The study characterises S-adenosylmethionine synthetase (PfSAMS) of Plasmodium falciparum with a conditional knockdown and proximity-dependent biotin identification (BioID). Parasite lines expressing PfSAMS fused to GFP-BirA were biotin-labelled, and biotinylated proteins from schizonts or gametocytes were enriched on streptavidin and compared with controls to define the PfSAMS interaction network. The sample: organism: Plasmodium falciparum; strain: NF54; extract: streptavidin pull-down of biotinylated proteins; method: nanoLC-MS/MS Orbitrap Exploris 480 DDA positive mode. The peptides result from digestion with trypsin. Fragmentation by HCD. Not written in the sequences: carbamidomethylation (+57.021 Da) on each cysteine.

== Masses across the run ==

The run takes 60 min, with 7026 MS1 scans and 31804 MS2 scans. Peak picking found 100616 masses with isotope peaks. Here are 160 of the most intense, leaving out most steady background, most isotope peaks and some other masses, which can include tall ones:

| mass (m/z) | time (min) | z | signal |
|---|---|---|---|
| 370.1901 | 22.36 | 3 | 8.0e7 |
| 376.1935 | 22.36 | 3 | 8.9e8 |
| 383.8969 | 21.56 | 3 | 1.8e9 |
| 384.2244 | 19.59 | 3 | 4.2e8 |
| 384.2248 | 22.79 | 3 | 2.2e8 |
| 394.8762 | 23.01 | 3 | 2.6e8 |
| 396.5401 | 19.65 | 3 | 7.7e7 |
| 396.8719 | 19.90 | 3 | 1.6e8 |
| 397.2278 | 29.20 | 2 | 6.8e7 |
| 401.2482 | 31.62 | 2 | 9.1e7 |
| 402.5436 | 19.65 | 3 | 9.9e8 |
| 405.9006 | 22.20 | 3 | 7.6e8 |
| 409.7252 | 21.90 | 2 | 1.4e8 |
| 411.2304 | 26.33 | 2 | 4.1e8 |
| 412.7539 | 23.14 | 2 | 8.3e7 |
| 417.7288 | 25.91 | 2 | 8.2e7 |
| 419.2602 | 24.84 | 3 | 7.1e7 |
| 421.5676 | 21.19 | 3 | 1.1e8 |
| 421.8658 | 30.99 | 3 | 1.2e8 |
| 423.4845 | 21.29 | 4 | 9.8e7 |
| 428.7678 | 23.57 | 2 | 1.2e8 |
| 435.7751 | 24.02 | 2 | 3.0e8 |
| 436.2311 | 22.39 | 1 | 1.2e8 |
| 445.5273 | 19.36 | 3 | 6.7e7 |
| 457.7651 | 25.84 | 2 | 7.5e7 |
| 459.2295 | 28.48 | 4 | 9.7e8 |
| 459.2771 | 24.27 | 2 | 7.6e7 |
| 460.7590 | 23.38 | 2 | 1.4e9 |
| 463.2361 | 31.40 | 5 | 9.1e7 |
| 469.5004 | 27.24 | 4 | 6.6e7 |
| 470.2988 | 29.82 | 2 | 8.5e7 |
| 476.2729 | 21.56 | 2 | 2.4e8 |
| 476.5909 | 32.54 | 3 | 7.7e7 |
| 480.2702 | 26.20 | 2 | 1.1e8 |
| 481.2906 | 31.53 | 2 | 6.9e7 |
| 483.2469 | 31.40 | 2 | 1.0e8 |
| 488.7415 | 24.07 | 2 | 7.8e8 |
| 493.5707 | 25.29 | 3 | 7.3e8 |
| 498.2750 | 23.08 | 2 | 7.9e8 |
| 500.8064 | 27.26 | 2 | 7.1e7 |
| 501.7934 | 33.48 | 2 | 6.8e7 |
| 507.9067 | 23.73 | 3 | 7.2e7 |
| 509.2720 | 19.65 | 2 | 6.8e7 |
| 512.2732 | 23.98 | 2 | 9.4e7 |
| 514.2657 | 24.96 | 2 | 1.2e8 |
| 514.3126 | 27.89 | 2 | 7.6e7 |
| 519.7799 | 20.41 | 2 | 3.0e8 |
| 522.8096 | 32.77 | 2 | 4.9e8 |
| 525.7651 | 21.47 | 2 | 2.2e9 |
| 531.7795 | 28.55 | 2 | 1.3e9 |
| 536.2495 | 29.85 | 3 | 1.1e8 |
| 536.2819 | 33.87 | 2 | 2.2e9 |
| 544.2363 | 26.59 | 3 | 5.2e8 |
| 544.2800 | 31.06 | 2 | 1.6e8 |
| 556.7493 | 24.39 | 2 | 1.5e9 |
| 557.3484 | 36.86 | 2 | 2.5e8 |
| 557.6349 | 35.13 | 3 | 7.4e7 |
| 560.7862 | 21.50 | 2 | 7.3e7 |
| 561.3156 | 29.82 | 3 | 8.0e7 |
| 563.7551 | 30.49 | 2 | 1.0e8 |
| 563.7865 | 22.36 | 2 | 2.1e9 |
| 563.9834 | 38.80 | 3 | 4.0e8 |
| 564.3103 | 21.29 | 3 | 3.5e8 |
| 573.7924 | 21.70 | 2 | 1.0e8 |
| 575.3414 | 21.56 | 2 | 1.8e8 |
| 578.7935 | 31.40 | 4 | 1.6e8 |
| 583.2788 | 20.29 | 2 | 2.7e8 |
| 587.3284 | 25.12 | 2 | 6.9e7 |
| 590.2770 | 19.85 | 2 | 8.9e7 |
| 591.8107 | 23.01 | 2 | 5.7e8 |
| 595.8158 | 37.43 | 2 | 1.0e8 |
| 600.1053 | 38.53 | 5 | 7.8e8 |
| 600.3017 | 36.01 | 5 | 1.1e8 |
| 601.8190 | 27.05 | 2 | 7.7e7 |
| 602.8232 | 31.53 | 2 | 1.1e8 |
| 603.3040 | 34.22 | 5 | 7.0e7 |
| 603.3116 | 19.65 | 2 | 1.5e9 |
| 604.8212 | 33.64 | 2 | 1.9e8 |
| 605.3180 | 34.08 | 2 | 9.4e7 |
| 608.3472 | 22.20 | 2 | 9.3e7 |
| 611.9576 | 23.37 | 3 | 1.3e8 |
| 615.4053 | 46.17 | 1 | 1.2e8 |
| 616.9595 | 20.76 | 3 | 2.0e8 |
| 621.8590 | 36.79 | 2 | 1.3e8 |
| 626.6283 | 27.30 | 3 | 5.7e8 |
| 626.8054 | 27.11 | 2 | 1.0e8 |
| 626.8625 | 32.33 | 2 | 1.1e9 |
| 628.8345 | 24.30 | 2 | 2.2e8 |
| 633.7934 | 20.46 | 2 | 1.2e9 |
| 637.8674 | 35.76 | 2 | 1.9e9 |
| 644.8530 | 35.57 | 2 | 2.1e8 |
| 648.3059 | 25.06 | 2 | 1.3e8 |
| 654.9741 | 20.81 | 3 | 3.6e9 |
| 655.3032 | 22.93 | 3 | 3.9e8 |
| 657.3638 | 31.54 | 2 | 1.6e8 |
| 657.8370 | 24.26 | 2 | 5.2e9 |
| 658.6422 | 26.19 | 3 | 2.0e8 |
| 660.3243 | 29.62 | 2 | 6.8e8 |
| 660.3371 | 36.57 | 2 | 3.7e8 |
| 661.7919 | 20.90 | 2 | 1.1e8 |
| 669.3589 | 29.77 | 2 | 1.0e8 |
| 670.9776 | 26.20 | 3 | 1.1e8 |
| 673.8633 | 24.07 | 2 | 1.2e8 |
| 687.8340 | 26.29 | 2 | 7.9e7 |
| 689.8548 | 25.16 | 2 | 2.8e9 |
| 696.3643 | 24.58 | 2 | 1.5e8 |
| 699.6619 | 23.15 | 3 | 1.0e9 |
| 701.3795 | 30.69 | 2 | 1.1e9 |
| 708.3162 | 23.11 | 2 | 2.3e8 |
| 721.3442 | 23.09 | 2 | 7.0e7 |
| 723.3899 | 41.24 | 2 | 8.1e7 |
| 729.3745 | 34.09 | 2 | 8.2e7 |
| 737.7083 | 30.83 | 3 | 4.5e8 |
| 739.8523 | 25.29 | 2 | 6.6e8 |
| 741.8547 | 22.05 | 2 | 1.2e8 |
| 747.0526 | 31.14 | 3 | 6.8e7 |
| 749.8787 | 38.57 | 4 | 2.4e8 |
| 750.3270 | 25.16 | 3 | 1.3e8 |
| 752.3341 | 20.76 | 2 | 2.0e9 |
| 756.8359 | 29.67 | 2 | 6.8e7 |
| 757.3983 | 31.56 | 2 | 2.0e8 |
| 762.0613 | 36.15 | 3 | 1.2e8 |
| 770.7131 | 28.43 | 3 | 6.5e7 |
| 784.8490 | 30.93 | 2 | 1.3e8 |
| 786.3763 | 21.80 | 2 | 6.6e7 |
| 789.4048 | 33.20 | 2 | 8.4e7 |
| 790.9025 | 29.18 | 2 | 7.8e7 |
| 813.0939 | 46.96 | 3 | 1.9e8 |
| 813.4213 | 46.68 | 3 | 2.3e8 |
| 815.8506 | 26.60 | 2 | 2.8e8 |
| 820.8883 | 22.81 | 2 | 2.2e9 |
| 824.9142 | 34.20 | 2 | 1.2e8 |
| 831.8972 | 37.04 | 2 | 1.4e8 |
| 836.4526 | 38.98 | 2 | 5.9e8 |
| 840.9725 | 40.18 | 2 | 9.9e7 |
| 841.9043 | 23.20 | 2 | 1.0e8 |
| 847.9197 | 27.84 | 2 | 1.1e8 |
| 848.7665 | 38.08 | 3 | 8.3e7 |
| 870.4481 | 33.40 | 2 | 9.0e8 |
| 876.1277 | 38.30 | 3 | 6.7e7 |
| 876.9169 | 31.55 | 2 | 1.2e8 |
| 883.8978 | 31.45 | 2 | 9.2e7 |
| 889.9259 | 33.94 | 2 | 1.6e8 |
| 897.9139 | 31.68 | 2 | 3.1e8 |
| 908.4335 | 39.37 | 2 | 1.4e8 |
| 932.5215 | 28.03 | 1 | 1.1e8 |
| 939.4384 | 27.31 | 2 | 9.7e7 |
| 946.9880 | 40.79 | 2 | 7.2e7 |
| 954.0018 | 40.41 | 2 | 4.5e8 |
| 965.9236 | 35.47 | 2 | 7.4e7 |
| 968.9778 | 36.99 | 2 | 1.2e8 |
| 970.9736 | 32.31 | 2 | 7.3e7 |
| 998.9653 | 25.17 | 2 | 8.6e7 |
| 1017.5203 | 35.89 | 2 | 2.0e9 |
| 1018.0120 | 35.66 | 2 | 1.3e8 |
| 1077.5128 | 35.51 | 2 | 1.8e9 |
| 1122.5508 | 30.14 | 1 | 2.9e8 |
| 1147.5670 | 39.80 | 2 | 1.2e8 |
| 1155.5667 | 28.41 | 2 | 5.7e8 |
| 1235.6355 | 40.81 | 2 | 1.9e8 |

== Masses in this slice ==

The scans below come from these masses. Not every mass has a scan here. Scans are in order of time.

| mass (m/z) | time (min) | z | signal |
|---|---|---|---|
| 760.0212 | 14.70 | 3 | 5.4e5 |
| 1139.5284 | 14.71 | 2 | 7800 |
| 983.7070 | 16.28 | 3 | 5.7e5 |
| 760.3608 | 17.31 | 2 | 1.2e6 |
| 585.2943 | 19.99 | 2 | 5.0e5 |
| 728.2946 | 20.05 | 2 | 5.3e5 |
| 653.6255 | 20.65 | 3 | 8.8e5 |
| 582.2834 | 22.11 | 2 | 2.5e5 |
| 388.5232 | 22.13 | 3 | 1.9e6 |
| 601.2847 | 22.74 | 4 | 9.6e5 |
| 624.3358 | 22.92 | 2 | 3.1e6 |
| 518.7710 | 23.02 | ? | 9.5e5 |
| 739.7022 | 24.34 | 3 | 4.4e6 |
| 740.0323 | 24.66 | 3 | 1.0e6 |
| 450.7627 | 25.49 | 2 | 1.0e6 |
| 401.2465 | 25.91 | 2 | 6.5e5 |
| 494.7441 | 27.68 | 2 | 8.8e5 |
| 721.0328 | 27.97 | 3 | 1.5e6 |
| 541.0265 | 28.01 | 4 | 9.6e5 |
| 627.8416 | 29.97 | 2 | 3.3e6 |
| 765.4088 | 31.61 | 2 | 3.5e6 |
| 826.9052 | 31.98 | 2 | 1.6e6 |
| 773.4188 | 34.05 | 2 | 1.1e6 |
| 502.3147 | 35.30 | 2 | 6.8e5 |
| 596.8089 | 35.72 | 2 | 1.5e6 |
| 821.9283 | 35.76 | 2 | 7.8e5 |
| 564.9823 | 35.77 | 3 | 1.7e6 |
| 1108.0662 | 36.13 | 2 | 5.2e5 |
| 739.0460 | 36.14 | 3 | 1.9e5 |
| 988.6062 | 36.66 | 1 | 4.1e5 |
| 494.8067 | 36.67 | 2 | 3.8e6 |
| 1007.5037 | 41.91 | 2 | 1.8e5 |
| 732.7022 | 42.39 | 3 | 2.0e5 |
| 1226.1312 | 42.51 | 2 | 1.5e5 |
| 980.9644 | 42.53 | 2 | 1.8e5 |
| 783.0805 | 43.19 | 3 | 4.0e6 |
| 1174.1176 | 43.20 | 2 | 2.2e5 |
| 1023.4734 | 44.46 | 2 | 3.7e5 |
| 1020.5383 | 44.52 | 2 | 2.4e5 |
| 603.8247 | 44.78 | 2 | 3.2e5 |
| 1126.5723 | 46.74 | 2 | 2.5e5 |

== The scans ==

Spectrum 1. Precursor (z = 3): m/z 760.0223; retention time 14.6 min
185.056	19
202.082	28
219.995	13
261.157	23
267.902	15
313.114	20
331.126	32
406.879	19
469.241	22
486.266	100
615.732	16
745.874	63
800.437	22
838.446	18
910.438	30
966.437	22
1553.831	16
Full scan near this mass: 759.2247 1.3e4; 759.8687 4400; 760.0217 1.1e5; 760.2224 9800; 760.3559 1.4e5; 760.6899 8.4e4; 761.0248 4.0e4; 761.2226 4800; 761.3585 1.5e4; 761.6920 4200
Assigned peaks: 185.056 is b2-NH3 | 202.082 is b2 | 261.157 is y2 | 313.114 is b3-H2O | 331.126 is b3 | 469.241 is y4-NH3 | 486.266 is y4 | 745.874 is y13++ | 800.437 is y7 | 910.438 is y17++
Candidates:
1) NSEQSGANPENVHNTNVPQNK (prob. 90%)

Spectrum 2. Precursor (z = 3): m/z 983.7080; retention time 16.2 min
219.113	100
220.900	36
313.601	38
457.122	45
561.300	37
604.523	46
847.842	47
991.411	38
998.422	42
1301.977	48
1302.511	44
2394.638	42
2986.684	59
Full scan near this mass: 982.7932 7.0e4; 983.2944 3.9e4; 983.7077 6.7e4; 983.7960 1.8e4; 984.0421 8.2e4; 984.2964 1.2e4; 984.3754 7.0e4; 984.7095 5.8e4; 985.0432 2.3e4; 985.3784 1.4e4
Assigned peaks: 219.113 is b2 | 561.300 is y5 | 847.842 is y15++
Candidates:
1) AFEDDDM[Oxidation]DADNTEDDKDEADDASQQK (prob. 60%)

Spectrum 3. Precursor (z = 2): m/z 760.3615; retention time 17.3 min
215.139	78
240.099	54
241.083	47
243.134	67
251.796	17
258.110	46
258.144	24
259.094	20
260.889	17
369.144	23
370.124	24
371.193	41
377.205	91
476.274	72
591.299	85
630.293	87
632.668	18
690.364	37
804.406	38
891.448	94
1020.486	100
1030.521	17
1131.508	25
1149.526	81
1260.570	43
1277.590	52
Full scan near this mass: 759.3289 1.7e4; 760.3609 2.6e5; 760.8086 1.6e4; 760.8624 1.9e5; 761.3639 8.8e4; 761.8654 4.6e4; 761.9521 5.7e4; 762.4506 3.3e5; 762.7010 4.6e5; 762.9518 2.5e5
Assigned peaks: 215.139 is a2 | 240.099 is internal EQ-H2O | 241.083 is internal EE-H2O | 243.134 is b2 | 258.110 is internal EQ | 258.144 is y2-H2O | 259.094 is internal EE | 371.193 is b3 | 377.205 is y3 | 476.274 is y4 | 591.299 is y5 | 630.293 is y11-H2O++ | 690.364 is y6 | 804.406 is y7 | 891.448 is y8 | 1020.486 is y9 | 1131.508 is y10-H2O | 1149.526 is y10 | 1260.570 is y11-NH3 | 1277.590 is y11
Candidates:
1) IEQEESNVDVTEK (prob. 99%)

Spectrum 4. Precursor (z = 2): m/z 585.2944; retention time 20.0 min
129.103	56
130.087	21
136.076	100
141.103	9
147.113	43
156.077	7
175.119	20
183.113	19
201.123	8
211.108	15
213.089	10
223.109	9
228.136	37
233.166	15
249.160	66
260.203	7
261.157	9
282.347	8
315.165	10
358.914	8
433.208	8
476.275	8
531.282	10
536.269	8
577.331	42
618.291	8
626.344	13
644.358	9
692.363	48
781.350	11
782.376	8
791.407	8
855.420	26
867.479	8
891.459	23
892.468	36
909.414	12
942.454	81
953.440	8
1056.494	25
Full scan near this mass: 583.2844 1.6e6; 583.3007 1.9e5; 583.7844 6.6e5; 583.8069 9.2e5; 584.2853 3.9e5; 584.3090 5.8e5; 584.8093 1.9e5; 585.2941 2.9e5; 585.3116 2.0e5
Assigned peaks: 136.076 is imm(Y) | 175.119 is y1 | 183.113 is internal LS-H2O | 201.123 is internal LS | 211.108 is b2-NH3 | 228.136 is b2 | 315.165 is b3 | 577.331 is y5 | 692.363 is y6 | 855.420 is y7 | 942.454 is y8 | 1056.494 is y9
Candidates:
1) LNSYDTTLSR (prob. 99%)

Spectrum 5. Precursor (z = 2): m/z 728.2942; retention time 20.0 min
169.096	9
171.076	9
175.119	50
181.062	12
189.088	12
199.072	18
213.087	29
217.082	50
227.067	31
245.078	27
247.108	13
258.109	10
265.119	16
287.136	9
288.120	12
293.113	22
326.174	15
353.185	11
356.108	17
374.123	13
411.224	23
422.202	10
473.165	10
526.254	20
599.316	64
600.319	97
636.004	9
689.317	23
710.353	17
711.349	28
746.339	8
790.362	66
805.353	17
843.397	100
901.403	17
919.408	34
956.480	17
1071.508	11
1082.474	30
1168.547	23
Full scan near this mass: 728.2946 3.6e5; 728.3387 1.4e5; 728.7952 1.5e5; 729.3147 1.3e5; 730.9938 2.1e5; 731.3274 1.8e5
Assigned peaks: 217.082 is a2 | 227.067 is b2-H2O | 245.078 is b2 | 356.108 is b3-H2O | 374.123 is b3 | 411.224 is y3 | 526.254 is y4 | 689.317 is y5 | 790.362 is y6 | 901.403 is y7-H2O | 919.408 is y7 | 1082.474 is y8
Candidates:
1) EDEYETYDTYK (prob. 99%)
Probable second peptide in the scan: TDAPDLPEENQAR, charge 2, m/z 728.34; its peaks: 175.119 is y1 | 288.120 is b3 | 843.397 is y7 | 956.480 is y8 | 1071.508 is y9

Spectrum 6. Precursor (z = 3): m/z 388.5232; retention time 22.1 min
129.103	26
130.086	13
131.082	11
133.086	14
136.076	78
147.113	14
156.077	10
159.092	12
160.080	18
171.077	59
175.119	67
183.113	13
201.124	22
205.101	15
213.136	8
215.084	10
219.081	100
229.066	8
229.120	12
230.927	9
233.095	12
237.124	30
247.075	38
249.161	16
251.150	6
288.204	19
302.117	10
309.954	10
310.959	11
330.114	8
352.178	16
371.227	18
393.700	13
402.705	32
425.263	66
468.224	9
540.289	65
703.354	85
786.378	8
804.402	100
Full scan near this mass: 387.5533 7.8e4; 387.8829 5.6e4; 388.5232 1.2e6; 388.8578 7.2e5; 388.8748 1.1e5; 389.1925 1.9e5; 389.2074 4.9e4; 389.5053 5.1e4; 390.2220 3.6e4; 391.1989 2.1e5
Assigned peaks: 136.076 is imm(Y) | 175.119 is y1 | 201.124 is a2 | 205.101 is internal MT-CO | 213.136 is y3++ | 215.084 is internal MT-H2O | 219.081 is internal DM-CO | 229.120 is b2 | 233.095 is internal MT | 247.075 is internal DM | 251.150 is internal HI | 288.204 is y2 | 352.178 is y5++ | 393.700 is y6-H2O++ | 402.705 is y6++ | 425.263 is y3 | 468.224 is y7++ | 540.289 is y4 | 703.354 is y5 | 804.402 is y6
Candidates:
1) IDMTYDHIR (prob. 99%)

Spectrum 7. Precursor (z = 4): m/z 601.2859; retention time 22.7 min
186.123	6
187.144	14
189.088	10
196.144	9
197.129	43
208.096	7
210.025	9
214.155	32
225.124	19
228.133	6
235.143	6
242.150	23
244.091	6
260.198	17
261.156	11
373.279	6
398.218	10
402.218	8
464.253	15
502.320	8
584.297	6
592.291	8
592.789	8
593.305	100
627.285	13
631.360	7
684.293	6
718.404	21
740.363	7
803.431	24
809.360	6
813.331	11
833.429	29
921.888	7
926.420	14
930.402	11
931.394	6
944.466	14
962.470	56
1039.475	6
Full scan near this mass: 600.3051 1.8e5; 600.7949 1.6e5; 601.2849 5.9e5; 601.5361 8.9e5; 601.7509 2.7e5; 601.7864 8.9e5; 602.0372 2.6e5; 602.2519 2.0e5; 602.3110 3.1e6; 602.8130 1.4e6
Assigned peaks: 214.155 is a2 | 225.124 is b2-NH3 | 242.150 is b2 | 261.156 is y2 | 398.218 is y3 | 627.285 is y5 | 740.363 is y6 | 921.888 is y15-NH3++ | 930.402 is y15++
Candidates:
1) LQSTINEYSHNFNNLNDHNK (prob. 90%)

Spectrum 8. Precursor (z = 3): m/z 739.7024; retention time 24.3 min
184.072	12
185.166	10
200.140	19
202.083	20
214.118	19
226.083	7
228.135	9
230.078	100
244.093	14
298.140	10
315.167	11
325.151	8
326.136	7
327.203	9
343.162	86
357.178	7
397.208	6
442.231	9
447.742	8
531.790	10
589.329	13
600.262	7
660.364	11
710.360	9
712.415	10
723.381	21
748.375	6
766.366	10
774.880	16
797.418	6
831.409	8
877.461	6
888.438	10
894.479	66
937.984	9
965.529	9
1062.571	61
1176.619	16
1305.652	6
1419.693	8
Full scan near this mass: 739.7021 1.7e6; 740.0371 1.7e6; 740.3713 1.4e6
Assigned peaks: 200.140 is internal NI-CO | 202.083 is a2 | 214.118 is internal VN | 226.083 is internal EN-H2O | 228.135 is internal NI | 230.078 is b2 | 244.093 is internal EN | 315.167 is a3 | 325.151 is b3-H2O | 326.136 is b3-NH3 | 327.203 is internal IVN | 343.162 is b3 | 357.178 is internal NIE | 442.231 is b4 | 447.742 is y8++ | 531.790 is y10++ | 589.329 is y5 | 660.364 is y6 | 710.360 is y13++ | 766.366 is y14-NH3++ | 774.880 is y14++ | 797.418 is y7 | 831.409 is y15++ | 877.461 is y8-NH3 | 888.438 is y16++ | 894.479 is y8 | 937.984 is y17++ | 965.529 is y9 | 1062.571 is y10 | 1176.619 is y11 | 1305.652 is y12 | 1419.693 is y13
Candidates:
1) NDIVNIENENPAPHATNNIK (prob. 99%)

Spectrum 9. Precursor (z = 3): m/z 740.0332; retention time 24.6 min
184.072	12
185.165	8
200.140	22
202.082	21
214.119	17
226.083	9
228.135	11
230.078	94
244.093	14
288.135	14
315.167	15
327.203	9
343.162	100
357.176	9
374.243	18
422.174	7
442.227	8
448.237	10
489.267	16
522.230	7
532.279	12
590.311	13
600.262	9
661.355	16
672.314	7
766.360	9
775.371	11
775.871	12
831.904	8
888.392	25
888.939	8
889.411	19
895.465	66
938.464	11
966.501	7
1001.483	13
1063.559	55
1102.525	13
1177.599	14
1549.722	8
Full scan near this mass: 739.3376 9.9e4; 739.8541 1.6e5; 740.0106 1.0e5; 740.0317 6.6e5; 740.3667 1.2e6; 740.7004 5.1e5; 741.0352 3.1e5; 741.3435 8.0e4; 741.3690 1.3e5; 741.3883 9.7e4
Relative to scan 8, the neutral mass is about 0.99 Da heavier. Recurring here: scan 8's b2, b3 and b4. Moved by the same mass, divided by the ion's charge: that scan's y5 to 590.311, y6 to 661.355, y8 to 895.465, y8++ to 448.237, y9 to 966.501.
Assigned peaks: 200.140 is internal NI-CO | 202.082 is a2 | 214.119 is internal VN | 226.083 is internal EN-H2O | 228.135 is internal NI | 230.078 is b2 | 244.093 is internal EN | 315.167 is a3 | 327.203 is internal IVN | 343.162 is b3 | 357.176 is internal NIE | 374.243 is y3 | 442.227 is b4 | 448.237 is y8++ | 489.267 is y4 | 522.230 is internal PHATN[Deamidated] | 532.279 is y10++ | 590.311 is y5 | 661.355 is y6 | 766.360 is y14-H2O++ | 775.371 is y14++ | 775.871 is y14++ isotope | 831.904 is y15++ | 888.939 is y16++ | 895.465 is y8 | 938.464 is y17++ | 966.501 is y9 | 1063.559 is y10 | 1177.599 is y11 | 1549.722 is y14
Candidates:
1) NDIVNIENENPAPHATN[Deamidated]NIK (prob. 95%)

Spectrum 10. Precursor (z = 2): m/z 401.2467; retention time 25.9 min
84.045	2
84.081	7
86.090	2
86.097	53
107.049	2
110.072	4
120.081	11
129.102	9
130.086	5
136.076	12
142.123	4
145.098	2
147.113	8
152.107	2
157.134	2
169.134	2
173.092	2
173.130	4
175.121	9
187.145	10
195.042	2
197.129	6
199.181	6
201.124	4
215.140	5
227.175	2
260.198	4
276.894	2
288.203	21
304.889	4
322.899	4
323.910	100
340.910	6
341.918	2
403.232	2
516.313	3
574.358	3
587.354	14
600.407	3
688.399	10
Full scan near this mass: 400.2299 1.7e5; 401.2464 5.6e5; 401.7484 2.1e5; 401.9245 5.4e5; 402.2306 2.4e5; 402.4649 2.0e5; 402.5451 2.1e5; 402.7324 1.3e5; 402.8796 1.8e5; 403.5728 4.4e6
Assigned peaks: 86.097 is imm(L/I) | 175.121 is y1 | 187.145 is a2 | 197.129 is b2-H2O | 215.140 is b2 | 288.203 is y2 | 403.232 is y3 | 516.313 is y4 | 587.354 is y5 | 688.399 is y6
Candidates:
1) LTALDIR (prob. 99%)

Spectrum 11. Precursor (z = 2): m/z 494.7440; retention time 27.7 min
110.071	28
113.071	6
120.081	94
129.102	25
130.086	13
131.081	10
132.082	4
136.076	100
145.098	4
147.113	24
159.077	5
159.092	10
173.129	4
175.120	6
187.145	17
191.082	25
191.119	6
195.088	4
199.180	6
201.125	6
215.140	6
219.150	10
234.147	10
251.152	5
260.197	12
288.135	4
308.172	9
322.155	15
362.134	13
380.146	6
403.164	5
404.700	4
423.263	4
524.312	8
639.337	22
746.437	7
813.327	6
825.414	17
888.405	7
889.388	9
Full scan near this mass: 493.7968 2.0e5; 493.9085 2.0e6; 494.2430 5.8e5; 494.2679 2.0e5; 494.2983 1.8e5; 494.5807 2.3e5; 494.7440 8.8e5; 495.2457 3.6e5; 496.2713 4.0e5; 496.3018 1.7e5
Assigned peaks: 129.102 is y1-H2O | 130.086 is y1-NH3 | 136.076 is imm(Y) | 147.113 is y1 | 159.092 is imm(W) | 260.197 is y2 | 322.155 is a2 | 362.134 is internal DTY-H2O | 380.146 is internal DTY | 403.164 is internal WDT | 404.700 is y6-NH3++ | 423.263 is y3 | 524.312 is y4 | 639.337 is y5 | 825.414 is y6
Candidates:
1) YWDTYLK (prob. 99%)

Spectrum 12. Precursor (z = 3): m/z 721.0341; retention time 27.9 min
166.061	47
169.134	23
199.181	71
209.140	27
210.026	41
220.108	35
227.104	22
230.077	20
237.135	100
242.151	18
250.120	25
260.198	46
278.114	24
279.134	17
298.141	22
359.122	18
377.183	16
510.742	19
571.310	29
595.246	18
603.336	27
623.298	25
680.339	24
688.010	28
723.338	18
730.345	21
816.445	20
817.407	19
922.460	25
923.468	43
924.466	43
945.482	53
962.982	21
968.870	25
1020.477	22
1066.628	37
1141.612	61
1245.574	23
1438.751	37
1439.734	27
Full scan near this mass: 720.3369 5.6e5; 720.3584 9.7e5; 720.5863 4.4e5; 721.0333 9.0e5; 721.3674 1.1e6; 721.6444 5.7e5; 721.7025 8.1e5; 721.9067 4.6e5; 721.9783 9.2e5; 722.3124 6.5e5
Assigned peaks: 209.140 is a2 | 227.104 is internal PE | 230.077 is internal ND | 237.135 is b2 | 260.198 is y2 | 298.141 is internal PEA | 359.122 is internal NDE | 510.742 is b9++ | 571.310 is y10++ | 595.246 is b5 | 603.336 is y5 | 688.010 is y18+++ | 723.338 is b6 | 730.345 is b13++ | 816.445 is y7 | 962.982 is y17++ | 1020.477 is b9 | 1141.612 is y10 | 1438.751 is y13
Candidates:
1) VHNDEKPEAPVENVVEDLK (prob. 99%)

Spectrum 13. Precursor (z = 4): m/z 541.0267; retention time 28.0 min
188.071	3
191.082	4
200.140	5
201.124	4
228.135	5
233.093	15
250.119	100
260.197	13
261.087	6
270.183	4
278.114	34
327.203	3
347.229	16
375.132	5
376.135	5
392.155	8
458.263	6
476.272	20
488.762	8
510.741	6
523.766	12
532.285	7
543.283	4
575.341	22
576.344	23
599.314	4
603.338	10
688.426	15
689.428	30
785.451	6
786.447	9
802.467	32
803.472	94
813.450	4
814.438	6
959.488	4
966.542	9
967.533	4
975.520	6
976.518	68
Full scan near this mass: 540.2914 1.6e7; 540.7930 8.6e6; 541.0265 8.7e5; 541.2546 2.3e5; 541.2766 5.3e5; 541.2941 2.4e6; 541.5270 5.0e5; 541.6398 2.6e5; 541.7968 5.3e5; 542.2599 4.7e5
Same neutral mass as scan 12, at another charge and at about the same time. The peaks in common include scan 12's b9++, y2 and y5.
Assigned peaks: 260.197 is y2 | 510.741 is b9++ | 603.338 is y5
Candidates:
1) VHNDEKPEAPVENVVEDLK (prob. 60%)

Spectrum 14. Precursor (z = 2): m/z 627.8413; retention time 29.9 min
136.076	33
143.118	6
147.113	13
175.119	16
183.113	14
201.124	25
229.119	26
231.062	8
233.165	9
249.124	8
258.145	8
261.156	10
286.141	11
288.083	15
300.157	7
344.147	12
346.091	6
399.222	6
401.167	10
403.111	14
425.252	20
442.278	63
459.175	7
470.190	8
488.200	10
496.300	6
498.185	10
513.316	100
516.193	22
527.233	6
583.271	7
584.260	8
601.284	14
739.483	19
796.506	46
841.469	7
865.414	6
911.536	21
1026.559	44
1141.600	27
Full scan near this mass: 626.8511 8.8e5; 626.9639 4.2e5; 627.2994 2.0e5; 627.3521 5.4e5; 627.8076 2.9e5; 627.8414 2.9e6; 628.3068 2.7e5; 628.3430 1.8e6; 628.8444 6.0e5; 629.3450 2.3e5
Assigned peaks: 175.119 is y1 | 201.124 is a2 | 229.119 is b2 | 231.062 is internal DD | 286.141 is internal DGL | 288.083 is internal DDG | 344.147 is b3 | 346.091 is internal DDD | 399.222 is internal DGLI | 401.167 is internal DDGL | 403.111 is internal DDDG | 425.252 is y4-NH3 | 442.278 is y4 | 459.175 is b4 | 488.200 is a5 | 498.185 is b5-H2O | 513.316 is y5 | 516.193 is b5 | 739.483 is y7 | 796.506 is y8 | 911.536 is y9 | 1026.559 is y10 | 1141.600 is y11
Candidates:
1) LDDDGLIAPGIR (prob. 99%)

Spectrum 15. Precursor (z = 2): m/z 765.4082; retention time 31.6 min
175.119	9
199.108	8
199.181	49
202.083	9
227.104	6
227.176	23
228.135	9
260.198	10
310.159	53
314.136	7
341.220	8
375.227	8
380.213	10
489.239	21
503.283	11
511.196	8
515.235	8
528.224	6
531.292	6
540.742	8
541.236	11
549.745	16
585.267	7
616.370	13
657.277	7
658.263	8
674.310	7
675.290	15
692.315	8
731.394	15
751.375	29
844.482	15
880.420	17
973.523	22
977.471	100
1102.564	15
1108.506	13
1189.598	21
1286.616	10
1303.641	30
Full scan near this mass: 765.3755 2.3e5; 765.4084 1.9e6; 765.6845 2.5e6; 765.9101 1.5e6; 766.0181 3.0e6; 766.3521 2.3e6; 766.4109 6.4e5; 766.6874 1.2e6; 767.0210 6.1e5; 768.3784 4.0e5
Assigned peaks: -
Candidates: no confident match

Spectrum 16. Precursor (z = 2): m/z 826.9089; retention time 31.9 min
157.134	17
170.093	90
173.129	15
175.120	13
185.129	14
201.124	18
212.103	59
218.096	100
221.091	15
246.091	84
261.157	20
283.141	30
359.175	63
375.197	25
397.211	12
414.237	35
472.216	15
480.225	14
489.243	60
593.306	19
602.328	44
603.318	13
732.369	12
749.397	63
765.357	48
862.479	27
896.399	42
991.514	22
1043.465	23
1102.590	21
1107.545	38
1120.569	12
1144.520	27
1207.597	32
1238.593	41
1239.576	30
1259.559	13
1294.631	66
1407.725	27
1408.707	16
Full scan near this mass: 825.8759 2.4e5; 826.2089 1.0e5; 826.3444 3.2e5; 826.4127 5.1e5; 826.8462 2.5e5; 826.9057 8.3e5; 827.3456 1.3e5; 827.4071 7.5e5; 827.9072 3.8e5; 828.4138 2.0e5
Assigned peaks: 173.129 is internal LS-CO | 201.124 is internal LS | 218.096 is a2 | 246.091 is b2 | 261.157 is y2 | 359.175 is b3 | 375.197 is y3 | 472.216 is y4-NH3 | 489.243 is y4 | 602.328 is y5 | 732.369 is y6-NH3 | 749.397 is y6 | 862.479 is y7 | 991.514 is y8 | 1120.569 is y9 | 1207.597 is y10 | 1294.631 is y11 | 1407.725 is y12
Candidates:
1) NMLSSEEIFLNNNK (prob. 90%)

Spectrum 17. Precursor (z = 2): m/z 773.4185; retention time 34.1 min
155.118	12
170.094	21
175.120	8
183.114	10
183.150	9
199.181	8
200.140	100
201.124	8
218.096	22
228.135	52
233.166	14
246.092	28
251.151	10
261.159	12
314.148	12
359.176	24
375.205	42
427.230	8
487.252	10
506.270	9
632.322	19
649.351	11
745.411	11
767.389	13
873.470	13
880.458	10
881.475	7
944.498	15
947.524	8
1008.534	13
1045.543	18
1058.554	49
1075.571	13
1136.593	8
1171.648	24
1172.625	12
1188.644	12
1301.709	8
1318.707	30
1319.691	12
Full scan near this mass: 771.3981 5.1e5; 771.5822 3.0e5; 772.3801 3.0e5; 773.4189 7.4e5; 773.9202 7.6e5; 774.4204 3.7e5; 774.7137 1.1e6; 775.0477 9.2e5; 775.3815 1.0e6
Assigned peaks: 200.140 is a2 | 228.135 is b2 | 233.166 is internal IF-CO | 261.159 is internal IF | 314.148 is internal NAQ | 375.205 is b3 | 427.230 is internal INAQ | 632.322 is y5 | 745.411 is y6 | 873.470 is y7 | 944.498 is y8 | 1058.554 is y9 | 1171.648 is y10 | 1318.707 is y11
Candidates:
1) NIFINAQIENLEK (prob. 99%)

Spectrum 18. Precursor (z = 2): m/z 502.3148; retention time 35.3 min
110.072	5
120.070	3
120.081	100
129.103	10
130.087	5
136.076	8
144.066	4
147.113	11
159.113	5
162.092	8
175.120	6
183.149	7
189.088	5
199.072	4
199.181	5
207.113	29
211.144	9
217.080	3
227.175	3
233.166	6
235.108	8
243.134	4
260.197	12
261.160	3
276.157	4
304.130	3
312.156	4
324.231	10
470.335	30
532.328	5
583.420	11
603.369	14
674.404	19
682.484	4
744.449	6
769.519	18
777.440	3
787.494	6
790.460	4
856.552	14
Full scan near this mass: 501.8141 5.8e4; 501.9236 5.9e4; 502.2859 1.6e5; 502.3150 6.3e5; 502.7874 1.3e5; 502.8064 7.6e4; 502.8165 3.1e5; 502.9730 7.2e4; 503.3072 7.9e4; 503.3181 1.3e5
Assigned peaks: 120.081 is imm(F) | 129.103 is y1-H2O | 130.087 is y1-NH3 | 147.113 is y1 | 183.149 is internal LP-CO | 199.181 is internal II-CO | 207.113 is a2 | 211.144 is internal LP | 227.175 is internal II | 235.108 is b2 | 260.197 is y2 | 304.130 is b3-H2O | 324.231 is internal LPI | 470.335 is y4 | 583.420 is y5 | 682.484 is y6 | 769.519 is y7 | 856.552 is y8
Candidates:
1) FSSVLPIIK (prob. 99%)

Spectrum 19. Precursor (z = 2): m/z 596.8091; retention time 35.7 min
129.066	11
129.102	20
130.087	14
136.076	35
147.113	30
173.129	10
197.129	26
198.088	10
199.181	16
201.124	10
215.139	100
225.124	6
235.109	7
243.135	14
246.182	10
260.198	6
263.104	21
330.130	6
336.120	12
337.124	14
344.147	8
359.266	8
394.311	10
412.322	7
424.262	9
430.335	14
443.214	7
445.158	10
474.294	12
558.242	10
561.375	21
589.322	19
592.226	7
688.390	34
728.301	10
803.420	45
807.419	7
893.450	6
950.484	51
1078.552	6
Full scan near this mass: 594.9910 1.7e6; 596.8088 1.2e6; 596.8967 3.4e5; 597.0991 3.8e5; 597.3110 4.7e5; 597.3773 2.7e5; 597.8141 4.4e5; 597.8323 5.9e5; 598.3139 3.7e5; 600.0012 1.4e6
Assigned peaks: 129.102 is y1-H2O | 130.087 is y1-NH3 | 147.113 is y1 | 215.139 is a2 | 225.124 is b2-H2O | 235.109 is internal FD-CO | 243.135 is b2 | 246.182 is y2 | 263.104 is internal FD | 330.130 is internal DVD | 344.147 is internal DDL | 359.266 is y3 | 443.214 is internal VDDL | 445.158 is internal DVDD | 474.294 is y4 | 589.322 is y5 | 688.390 is y6 | 803.420 is y7 | 950.484 is y8
Candidates:
1) EIFDVDDLVK (prob. 99%)

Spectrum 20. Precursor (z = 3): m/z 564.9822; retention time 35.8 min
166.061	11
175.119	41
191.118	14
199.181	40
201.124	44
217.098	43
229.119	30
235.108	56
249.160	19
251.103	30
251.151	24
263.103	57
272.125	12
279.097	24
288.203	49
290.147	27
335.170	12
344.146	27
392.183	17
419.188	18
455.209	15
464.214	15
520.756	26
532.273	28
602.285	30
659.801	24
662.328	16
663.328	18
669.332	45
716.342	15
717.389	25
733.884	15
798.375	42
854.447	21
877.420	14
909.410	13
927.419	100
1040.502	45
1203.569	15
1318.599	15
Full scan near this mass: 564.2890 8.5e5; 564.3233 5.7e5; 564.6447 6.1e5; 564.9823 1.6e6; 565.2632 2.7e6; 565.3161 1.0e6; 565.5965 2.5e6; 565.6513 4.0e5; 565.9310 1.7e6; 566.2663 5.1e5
Assigned peaks: 175.119 is y1 | 199.181 is a2 | 288.203 is y2 | 717.389 is y7 | 733.884 is y14++ | 854.447 is y8
Candidates:
1) ILGDVLDIHSGGIDLR (prob. 85%)

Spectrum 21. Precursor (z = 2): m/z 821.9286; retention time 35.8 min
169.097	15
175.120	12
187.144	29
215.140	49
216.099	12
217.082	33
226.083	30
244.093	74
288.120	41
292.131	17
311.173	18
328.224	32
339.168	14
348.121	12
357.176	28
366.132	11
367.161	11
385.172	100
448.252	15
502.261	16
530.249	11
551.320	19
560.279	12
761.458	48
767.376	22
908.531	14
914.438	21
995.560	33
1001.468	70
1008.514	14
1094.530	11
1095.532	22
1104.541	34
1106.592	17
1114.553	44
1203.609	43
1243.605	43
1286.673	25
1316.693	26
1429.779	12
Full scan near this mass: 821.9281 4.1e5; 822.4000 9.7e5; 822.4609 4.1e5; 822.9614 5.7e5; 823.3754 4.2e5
Assigned peaks: 216.099 is a2 | 226.083 is b2-H2O | 244.093 is b2 | 339.168 is b3-H2O | 357.176 is b3 | 551.320 is y4 | 761.458 is y6 | 908.531 is y7 | 995.560 is y8 | 1106.592 is y9-NH3 | 1286.673 is y10
Candidates:
1) ENIYQSFPIYQIK (prob. 99%)
Probable second peptide in the scan: SEAIEISFGFDTATR, charge 2, m/z 822.40; its peaks: 175.120 is y1 | 217.082 is b2 | 288.120 is b3 | 448.252 is y4 | 530.249 is b5 | 914.438 is y8 | 1001.468 is y9 | 1114.553 is y10 | 1243.605 is y11

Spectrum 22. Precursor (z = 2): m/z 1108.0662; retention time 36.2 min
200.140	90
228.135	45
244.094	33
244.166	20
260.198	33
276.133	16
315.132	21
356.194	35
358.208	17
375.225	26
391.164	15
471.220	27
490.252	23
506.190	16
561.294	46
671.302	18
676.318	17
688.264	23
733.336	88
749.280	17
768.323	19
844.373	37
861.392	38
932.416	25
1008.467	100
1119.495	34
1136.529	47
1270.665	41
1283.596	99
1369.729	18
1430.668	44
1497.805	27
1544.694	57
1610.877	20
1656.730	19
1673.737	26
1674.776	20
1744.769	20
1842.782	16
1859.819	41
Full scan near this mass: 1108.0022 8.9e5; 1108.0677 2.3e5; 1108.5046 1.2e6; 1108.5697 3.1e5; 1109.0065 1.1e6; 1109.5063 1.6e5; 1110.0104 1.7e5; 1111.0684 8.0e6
Assigned peaks: 244.166 is y2 | 358.208 is y3 | 1270.665 is y11 | 1369.729 is y12 | 1610.877 is y14
Candidates:
1) VDNEFIQVTDNNIIEINPK (prob. 90%)
Probable second peptide in the scan: NLQDAENFFQFQGDADDLK, charge 2, m/z 1108.00; its peaks: 228.135 is b2 | 260.198 is y2 | 356.194 is b3 | 375.225 is y3 | 471.220 is b4 | 490.252 is y4 | 671.302 is b6 | 676.318 is y6 | 733.336 is y7 | 861.392 is y8 | 932.416 is b8 | 1008.467 is y9 | 1136.529 is y10 | 1283.596 is y11 | 1430.668 is y12 | 1544.694 is y13 | 1673.737 is y14 | 1859.819 is y16

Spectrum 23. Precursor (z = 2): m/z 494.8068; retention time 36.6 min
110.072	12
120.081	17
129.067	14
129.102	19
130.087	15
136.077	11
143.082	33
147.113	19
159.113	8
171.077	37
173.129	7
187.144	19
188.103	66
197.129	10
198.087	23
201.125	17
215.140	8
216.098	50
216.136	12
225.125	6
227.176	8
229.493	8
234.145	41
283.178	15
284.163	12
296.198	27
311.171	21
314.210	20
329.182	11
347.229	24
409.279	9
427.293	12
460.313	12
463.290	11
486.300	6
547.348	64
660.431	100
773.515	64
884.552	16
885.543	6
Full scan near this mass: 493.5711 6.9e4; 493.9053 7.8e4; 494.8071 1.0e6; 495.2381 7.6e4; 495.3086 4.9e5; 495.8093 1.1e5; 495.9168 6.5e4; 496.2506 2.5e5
Assigned peaks: 129.102 is y1-H2O | 130.087 is y1-NH3 | 147.113 is y1 | 173.129 is internal LS-CO | 187.144 is internal TL-CO | 188.103 is a2 | 197.129 is internal TL-H2O | 198.087 is b2-H2O | 201.125 is internal LS | 215.140 is internal TL | 216.098 is b2 | 216.136 is y2-H2O | 227.176 is internal LL | 234.145 is y2 | 296.198 is internal LLS-H2O | 311.171 is b3-H2O | 314.210 is internal LLS | 329.182 is b3 | 347.229 is y3 | 427.293 is internal LLSL | 460.313 is y4 | 547.348 is y5 | 660.431 is y6 | 773.515 is y7
Candidates:
1) NTLLSLLSK (prob. 99%)

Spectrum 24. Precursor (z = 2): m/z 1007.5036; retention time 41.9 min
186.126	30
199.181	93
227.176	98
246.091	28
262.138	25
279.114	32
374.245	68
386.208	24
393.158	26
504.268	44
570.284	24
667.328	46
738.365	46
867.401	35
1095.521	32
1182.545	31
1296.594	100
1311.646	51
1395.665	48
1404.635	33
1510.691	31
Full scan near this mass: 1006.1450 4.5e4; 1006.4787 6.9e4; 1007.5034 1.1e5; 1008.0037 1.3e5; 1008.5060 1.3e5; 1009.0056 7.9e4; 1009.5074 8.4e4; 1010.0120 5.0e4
Assigned peaks: 199.181 is a2 | 227.176 is b2 | 246.091 is internal MN | 262.138 is y2 | 279.114 is internal FM | 374.245 is b3 | 393.158 is internal FMN | 504.268 is y4 | 667.328 is y5 | 738.365 is y6 | 867.401 is y7 | 1095.521 is y9 | 1182.545 is y10 | 1296.594 is y11 | 1395.665 is y12
Candidates:
1) LIFMNVNSDLEAYIEDK (prob. 99%)

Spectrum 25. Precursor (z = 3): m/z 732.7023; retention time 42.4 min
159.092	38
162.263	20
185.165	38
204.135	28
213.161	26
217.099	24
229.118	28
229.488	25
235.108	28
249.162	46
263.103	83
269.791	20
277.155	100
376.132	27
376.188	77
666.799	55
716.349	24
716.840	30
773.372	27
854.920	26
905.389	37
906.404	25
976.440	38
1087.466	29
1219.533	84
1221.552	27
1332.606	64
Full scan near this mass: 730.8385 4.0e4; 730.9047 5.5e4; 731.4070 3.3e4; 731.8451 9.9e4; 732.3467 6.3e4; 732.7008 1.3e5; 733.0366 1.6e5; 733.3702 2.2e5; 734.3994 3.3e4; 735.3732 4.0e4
Assigned peaks: 185.165 is internal LV-CO | 213.161 is internal LV | 229.118 is internal DL | 235.108 is a2 | 249.162 is internal IY-CO | 263.103 is b2 | 277.155 is internal IY | 376.188 is b3 | 666.799 is y11++ | 716.349 is y12++ | 905.389 is y7 | 976.440 is y8 | 1087.466 is y9-NH3 | 1219.533 is y10 | 1332.606 is y11
Candidates:
1) FDLIYLVIDQANEDEDRK (prob. 90%)

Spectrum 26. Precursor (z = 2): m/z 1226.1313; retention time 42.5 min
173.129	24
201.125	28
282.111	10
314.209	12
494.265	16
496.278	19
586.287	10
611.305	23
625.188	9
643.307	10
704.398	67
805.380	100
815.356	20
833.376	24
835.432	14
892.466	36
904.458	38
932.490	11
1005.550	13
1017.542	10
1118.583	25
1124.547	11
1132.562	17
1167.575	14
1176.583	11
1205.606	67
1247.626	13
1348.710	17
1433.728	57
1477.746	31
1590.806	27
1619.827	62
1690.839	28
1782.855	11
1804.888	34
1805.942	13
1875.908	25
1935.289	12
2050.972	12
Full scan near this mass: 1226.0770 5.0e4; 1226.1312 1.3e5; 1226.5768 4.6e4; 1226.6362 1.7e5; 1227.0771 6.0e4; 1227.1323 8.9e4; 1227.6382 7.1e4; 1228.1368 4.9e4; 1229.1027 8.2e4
Assigned peaks: 173.129 is a2 | 201.125 is b2 | 314.209 is b3 | 494.265 is y4 | 704.398 is y6 | 892.466 is y8 | 1005.550 is y9 | 1348.710 is y12 | 1477.746 is y13
Candidates:
1) TVISPDTFIETNQIGMPIEFAK (prob. 99%)

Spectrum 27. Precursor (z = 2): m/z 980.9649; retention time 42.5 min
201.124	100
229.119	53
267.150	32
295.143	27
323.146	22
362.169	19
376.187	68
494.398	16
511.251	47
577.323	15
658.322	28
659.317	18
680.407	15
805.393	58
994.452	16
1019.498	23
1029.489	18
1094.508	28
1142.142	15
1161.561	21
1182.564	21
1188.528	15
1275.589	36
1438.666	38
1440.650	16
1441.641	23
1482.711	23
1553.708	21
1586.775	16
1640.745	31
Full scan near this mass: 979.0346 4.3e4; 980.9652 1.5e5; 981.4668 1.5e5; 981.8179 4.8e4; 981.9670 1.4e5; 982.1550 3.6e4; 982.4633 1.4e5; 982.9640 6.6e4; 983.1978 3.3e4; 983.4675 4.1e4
Assigned peaks: 201.124 is a2 | 229.119 is b2 | 267.150 is internal FF-CO | 295.143 is internal FF | 376.187 is b3 | 511.251 is y4 | 658.322 is y5 | 805.393 is y6 | 1161.561 is y9 | 1438.666 is y11
Candidates:
1) DIFFYNDQIFFSNYK (prob. 99%)

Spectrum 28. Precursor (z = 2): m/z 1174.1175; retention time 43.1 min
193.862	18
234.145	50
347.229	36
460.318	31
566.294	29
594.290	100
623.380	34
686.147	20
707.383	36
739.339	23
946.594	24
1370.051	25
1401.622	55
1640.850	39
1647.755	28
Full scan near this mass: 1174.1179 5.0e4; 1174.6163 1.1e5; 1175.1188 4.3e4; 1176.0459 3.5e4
Assigned peaks: 234.145 is y2 | 347.229 is y3 | 460.318 is y4 | 566.294 is a5 | 594.290 is b5 | 623.380 is y5 | 707.383 is b6 | 946.594 is y8 | 1401.622 is b12 | 1640.850 is y14
Candidates:
1) DIVEHINTDNSYPLLYLLSK (prob. 90%)

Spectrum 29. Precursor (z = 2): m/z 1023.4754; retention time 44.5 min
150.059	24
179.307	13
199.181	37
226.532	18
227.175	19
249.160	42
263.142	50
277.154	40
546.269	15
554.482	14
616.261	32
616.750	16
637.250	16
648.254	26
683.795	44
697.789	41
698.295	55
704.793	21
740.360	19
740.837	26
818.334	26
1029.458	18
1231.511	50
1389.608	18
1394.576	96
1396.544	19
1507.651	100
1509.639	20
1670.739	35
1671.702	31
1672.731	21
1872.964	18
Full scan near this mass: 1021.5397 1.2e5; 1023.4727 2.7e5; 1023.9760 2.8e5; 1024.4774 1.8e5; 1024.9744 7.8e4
Assigned peaks: 150.059 is y1 | 199.181 is internal LL-CO | 227.175 is internal LL | 249.160 is internal YI-CO | 263.142 is y2 | 277.154 is internal YI | 616.261 is b11++ | 697.789 is b12++ | 698.295 is b12++ isotope | 1029.458 is b9 | 1231.511 is b11 | 1394.576 is b12 | 1507.651 is b13 | 1670.739 is b14
Candidates:
1) VGDIEFHACSDYIYLLM (prob. 90%)

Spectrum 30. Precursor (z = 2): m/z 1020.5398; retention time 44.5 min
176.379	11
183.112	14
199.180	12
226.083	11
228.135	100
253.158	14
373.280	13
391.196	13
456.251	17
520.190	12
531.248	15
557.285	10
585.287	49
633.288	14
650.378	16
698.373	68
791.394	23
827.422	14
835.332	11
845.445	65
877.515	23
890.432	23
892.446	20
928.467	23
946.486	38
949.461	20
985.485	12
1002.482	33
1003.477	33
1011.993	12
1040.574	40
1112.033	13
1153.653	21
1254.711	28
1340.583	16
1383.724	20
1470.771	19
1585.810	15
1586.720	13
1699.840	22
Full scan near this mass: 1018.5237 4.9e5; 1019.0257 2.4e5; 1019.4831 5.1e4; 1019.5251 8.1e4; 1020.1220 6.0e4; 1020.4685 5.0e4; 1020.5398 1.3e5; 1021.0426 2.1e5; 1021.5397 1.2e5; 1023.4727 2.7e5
Assigned peaks: 228.135 is b2 | 373.280 is y3 | 391.196 is internal LYN | 650.378 is y5 | 877.515 is y7 | 1040.574 is y8 | 1153.653 is y9 | 1254.711 is y10 | 1383.724 is y11 | 1470.771 is y12 | 1585.810 is y13 | 1699.840 is y14
Candidates:
1) INLNDSETLYNLYNLIK (prob. 99%)

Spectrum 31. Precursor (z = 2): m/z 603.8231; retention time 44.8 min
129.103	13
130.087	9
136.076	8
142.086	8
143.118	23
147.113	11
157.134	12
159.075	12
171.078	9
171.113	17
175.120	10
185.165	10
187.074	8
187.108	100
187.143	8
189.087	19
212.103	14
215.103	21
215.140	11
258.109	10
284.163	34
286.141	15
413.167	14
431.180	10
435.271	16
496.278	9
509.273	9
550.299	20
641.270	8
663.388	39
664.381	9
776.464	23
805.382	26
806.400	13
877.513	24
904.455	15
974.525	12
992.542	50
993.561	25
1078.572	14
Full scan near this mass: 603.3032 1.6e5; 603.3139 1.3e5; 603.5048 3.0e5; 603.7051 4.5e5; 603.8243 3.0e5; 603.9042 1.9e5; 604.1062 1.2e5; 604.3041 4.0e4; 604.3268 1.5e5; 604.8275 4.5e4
Assigned peaks: 175.120 is y1 | 187.108 is a2 | 187.143 is internal TL-CO | 215.103 is b2 | 215.140 is internal TL | 413.167 is b4-H2O | 431.180 is b4 | 435.271 is y3 | 550.299 is y4 | 663.388 is y5 | 776.464 is y6 | 877.513 is y7 | 974.525 is y8-H2O | 992.542 is y8
Candidates:
1) DVDTLLDIFR (prob. 99%)

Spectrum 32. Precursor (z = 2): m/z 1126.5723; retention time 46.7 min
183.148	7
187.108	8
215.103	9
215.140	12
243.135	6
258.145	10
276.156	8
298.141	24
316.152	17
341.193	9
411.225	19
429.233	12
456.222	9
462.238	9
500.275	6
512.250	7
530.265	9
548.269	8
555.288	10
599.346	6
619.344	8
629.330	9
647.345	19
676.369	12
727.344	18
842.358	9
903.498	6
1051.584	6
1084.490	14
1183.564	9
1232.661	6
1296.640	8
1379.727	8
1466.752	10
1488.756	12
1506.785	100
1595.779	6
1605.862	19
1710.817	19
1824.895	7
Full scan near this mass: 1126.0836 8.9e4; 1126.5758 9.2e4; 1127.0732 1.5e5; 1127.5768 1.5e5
Assigned peaks: 187.108 is a2 | 215.103 is b2 | 258.145 is y2-H2O | 276.156 is y2 | 298.141 is b3-H2O | 316.152 is b3 | 411.225 is b4-H2O | 429.233 is b4 | 462.238 is y3 | 530.265 is internal TLWE | 676.369 is y5 | 903.498 is y7 | 1232.661 is y10 | 1379.727 is y11 | 1466.752 is y12 | 1595.779 is y13 | 1710.817 is y14
Candidates:
1) DVTLIDESFDTIQVTLWEK (prob. 99%)

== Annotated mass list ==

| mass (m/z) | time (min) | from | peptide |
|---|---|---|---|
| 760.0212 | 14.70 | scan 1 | NSEQSGANPENVHNTNVPQNK |
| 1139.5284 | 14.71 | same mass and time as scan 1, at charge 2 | NSEQSGANPENVHNTNVPQNK |
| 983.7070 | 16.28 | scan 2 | AFEDDDM[Oxidation]DADNTEDDKDEADDASQQK (uncertain) |
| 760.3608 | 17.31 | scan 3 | IEQEESNVDVTEK |
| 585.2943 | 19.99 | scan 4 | LNSYDTTLSR |
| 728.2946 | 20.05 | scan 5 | EDEYETYDTYK |
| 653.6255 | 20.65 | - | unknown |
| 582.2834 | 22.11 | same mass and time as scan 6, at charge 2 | IDMTYDHIR |
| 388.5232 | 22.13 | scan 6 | IDMTYDHIR |
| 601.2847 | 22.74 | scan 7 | LQSTINEYSHNFNNLNDHNK |
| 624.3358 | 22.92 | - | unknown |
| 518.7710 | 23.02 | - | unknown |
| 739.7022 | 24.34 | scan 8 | NDIVNIENENPAPHATNNIK |
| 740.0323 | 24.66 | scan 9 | NDIVNIENENPAPHATN[Deamidated]NIK |
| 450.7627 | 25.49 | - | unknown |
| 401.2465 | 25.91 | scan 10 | LTALDIR |
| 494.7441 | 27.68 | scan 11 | YWDTYLK |
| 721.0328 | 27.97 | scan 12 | VHNDEKPEAPVENVVEDLK |
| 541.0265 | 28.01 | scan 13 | VHNDEKPEAPVENVVEDLK (uncertain) |
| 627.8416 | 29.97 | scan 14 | LDDDGLIAPGIR |
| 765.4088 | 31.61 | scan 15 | unknown |
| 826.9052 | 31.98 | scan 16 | NMLSSEEIFLNNNK |
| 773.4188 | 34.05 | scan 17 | NIFINAQIENLEK |
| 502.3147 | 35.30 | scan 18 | FSSVLPIIK |
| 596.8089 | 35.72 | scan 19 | EIFDVDDLVK |
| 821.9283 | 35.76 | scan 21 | ENIYQSFPIYQIK |
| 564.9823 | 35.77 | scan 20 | ILGDVLDIHSGGIDLR |
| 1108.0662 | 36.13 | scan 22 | VDNEFIQVTDNNIIEINPK |
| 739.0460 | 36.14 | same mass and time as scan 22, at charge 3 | VDNEFIQVTDNNIIEINPK |
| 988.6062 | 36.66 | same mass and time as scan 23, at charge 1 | NTLLSLLSK |
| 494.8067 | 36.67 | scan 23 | NTLLSLLSK |
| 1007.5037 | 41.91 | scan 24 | LIFMNVNSDLEAYIEDK |
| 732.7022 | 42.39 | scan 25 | FDLIYLVIDQANEDEDRK |
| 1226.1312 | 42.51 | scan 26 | TVISPDTFIETNQIGMPIEFAK |
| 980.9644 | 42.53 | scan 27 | DIFFYNDQIFFSNYK |
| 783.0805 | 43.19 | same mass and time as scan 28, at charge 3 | DIVEHINTDNSYPLLYLLSK |
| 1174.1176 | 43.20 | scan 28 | DIVEHINTDNSYPLLYLLSK |
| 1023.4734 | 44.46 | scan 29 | VGDIEFHACSDYIYLLM |
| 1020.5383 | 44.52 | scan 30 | INLNDSETLYNLYNLIK |
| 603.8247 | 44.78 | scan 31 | DVDTLLDIFR |
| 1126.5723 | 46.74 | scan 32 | DVTLIDESFDTIQVTLWEK |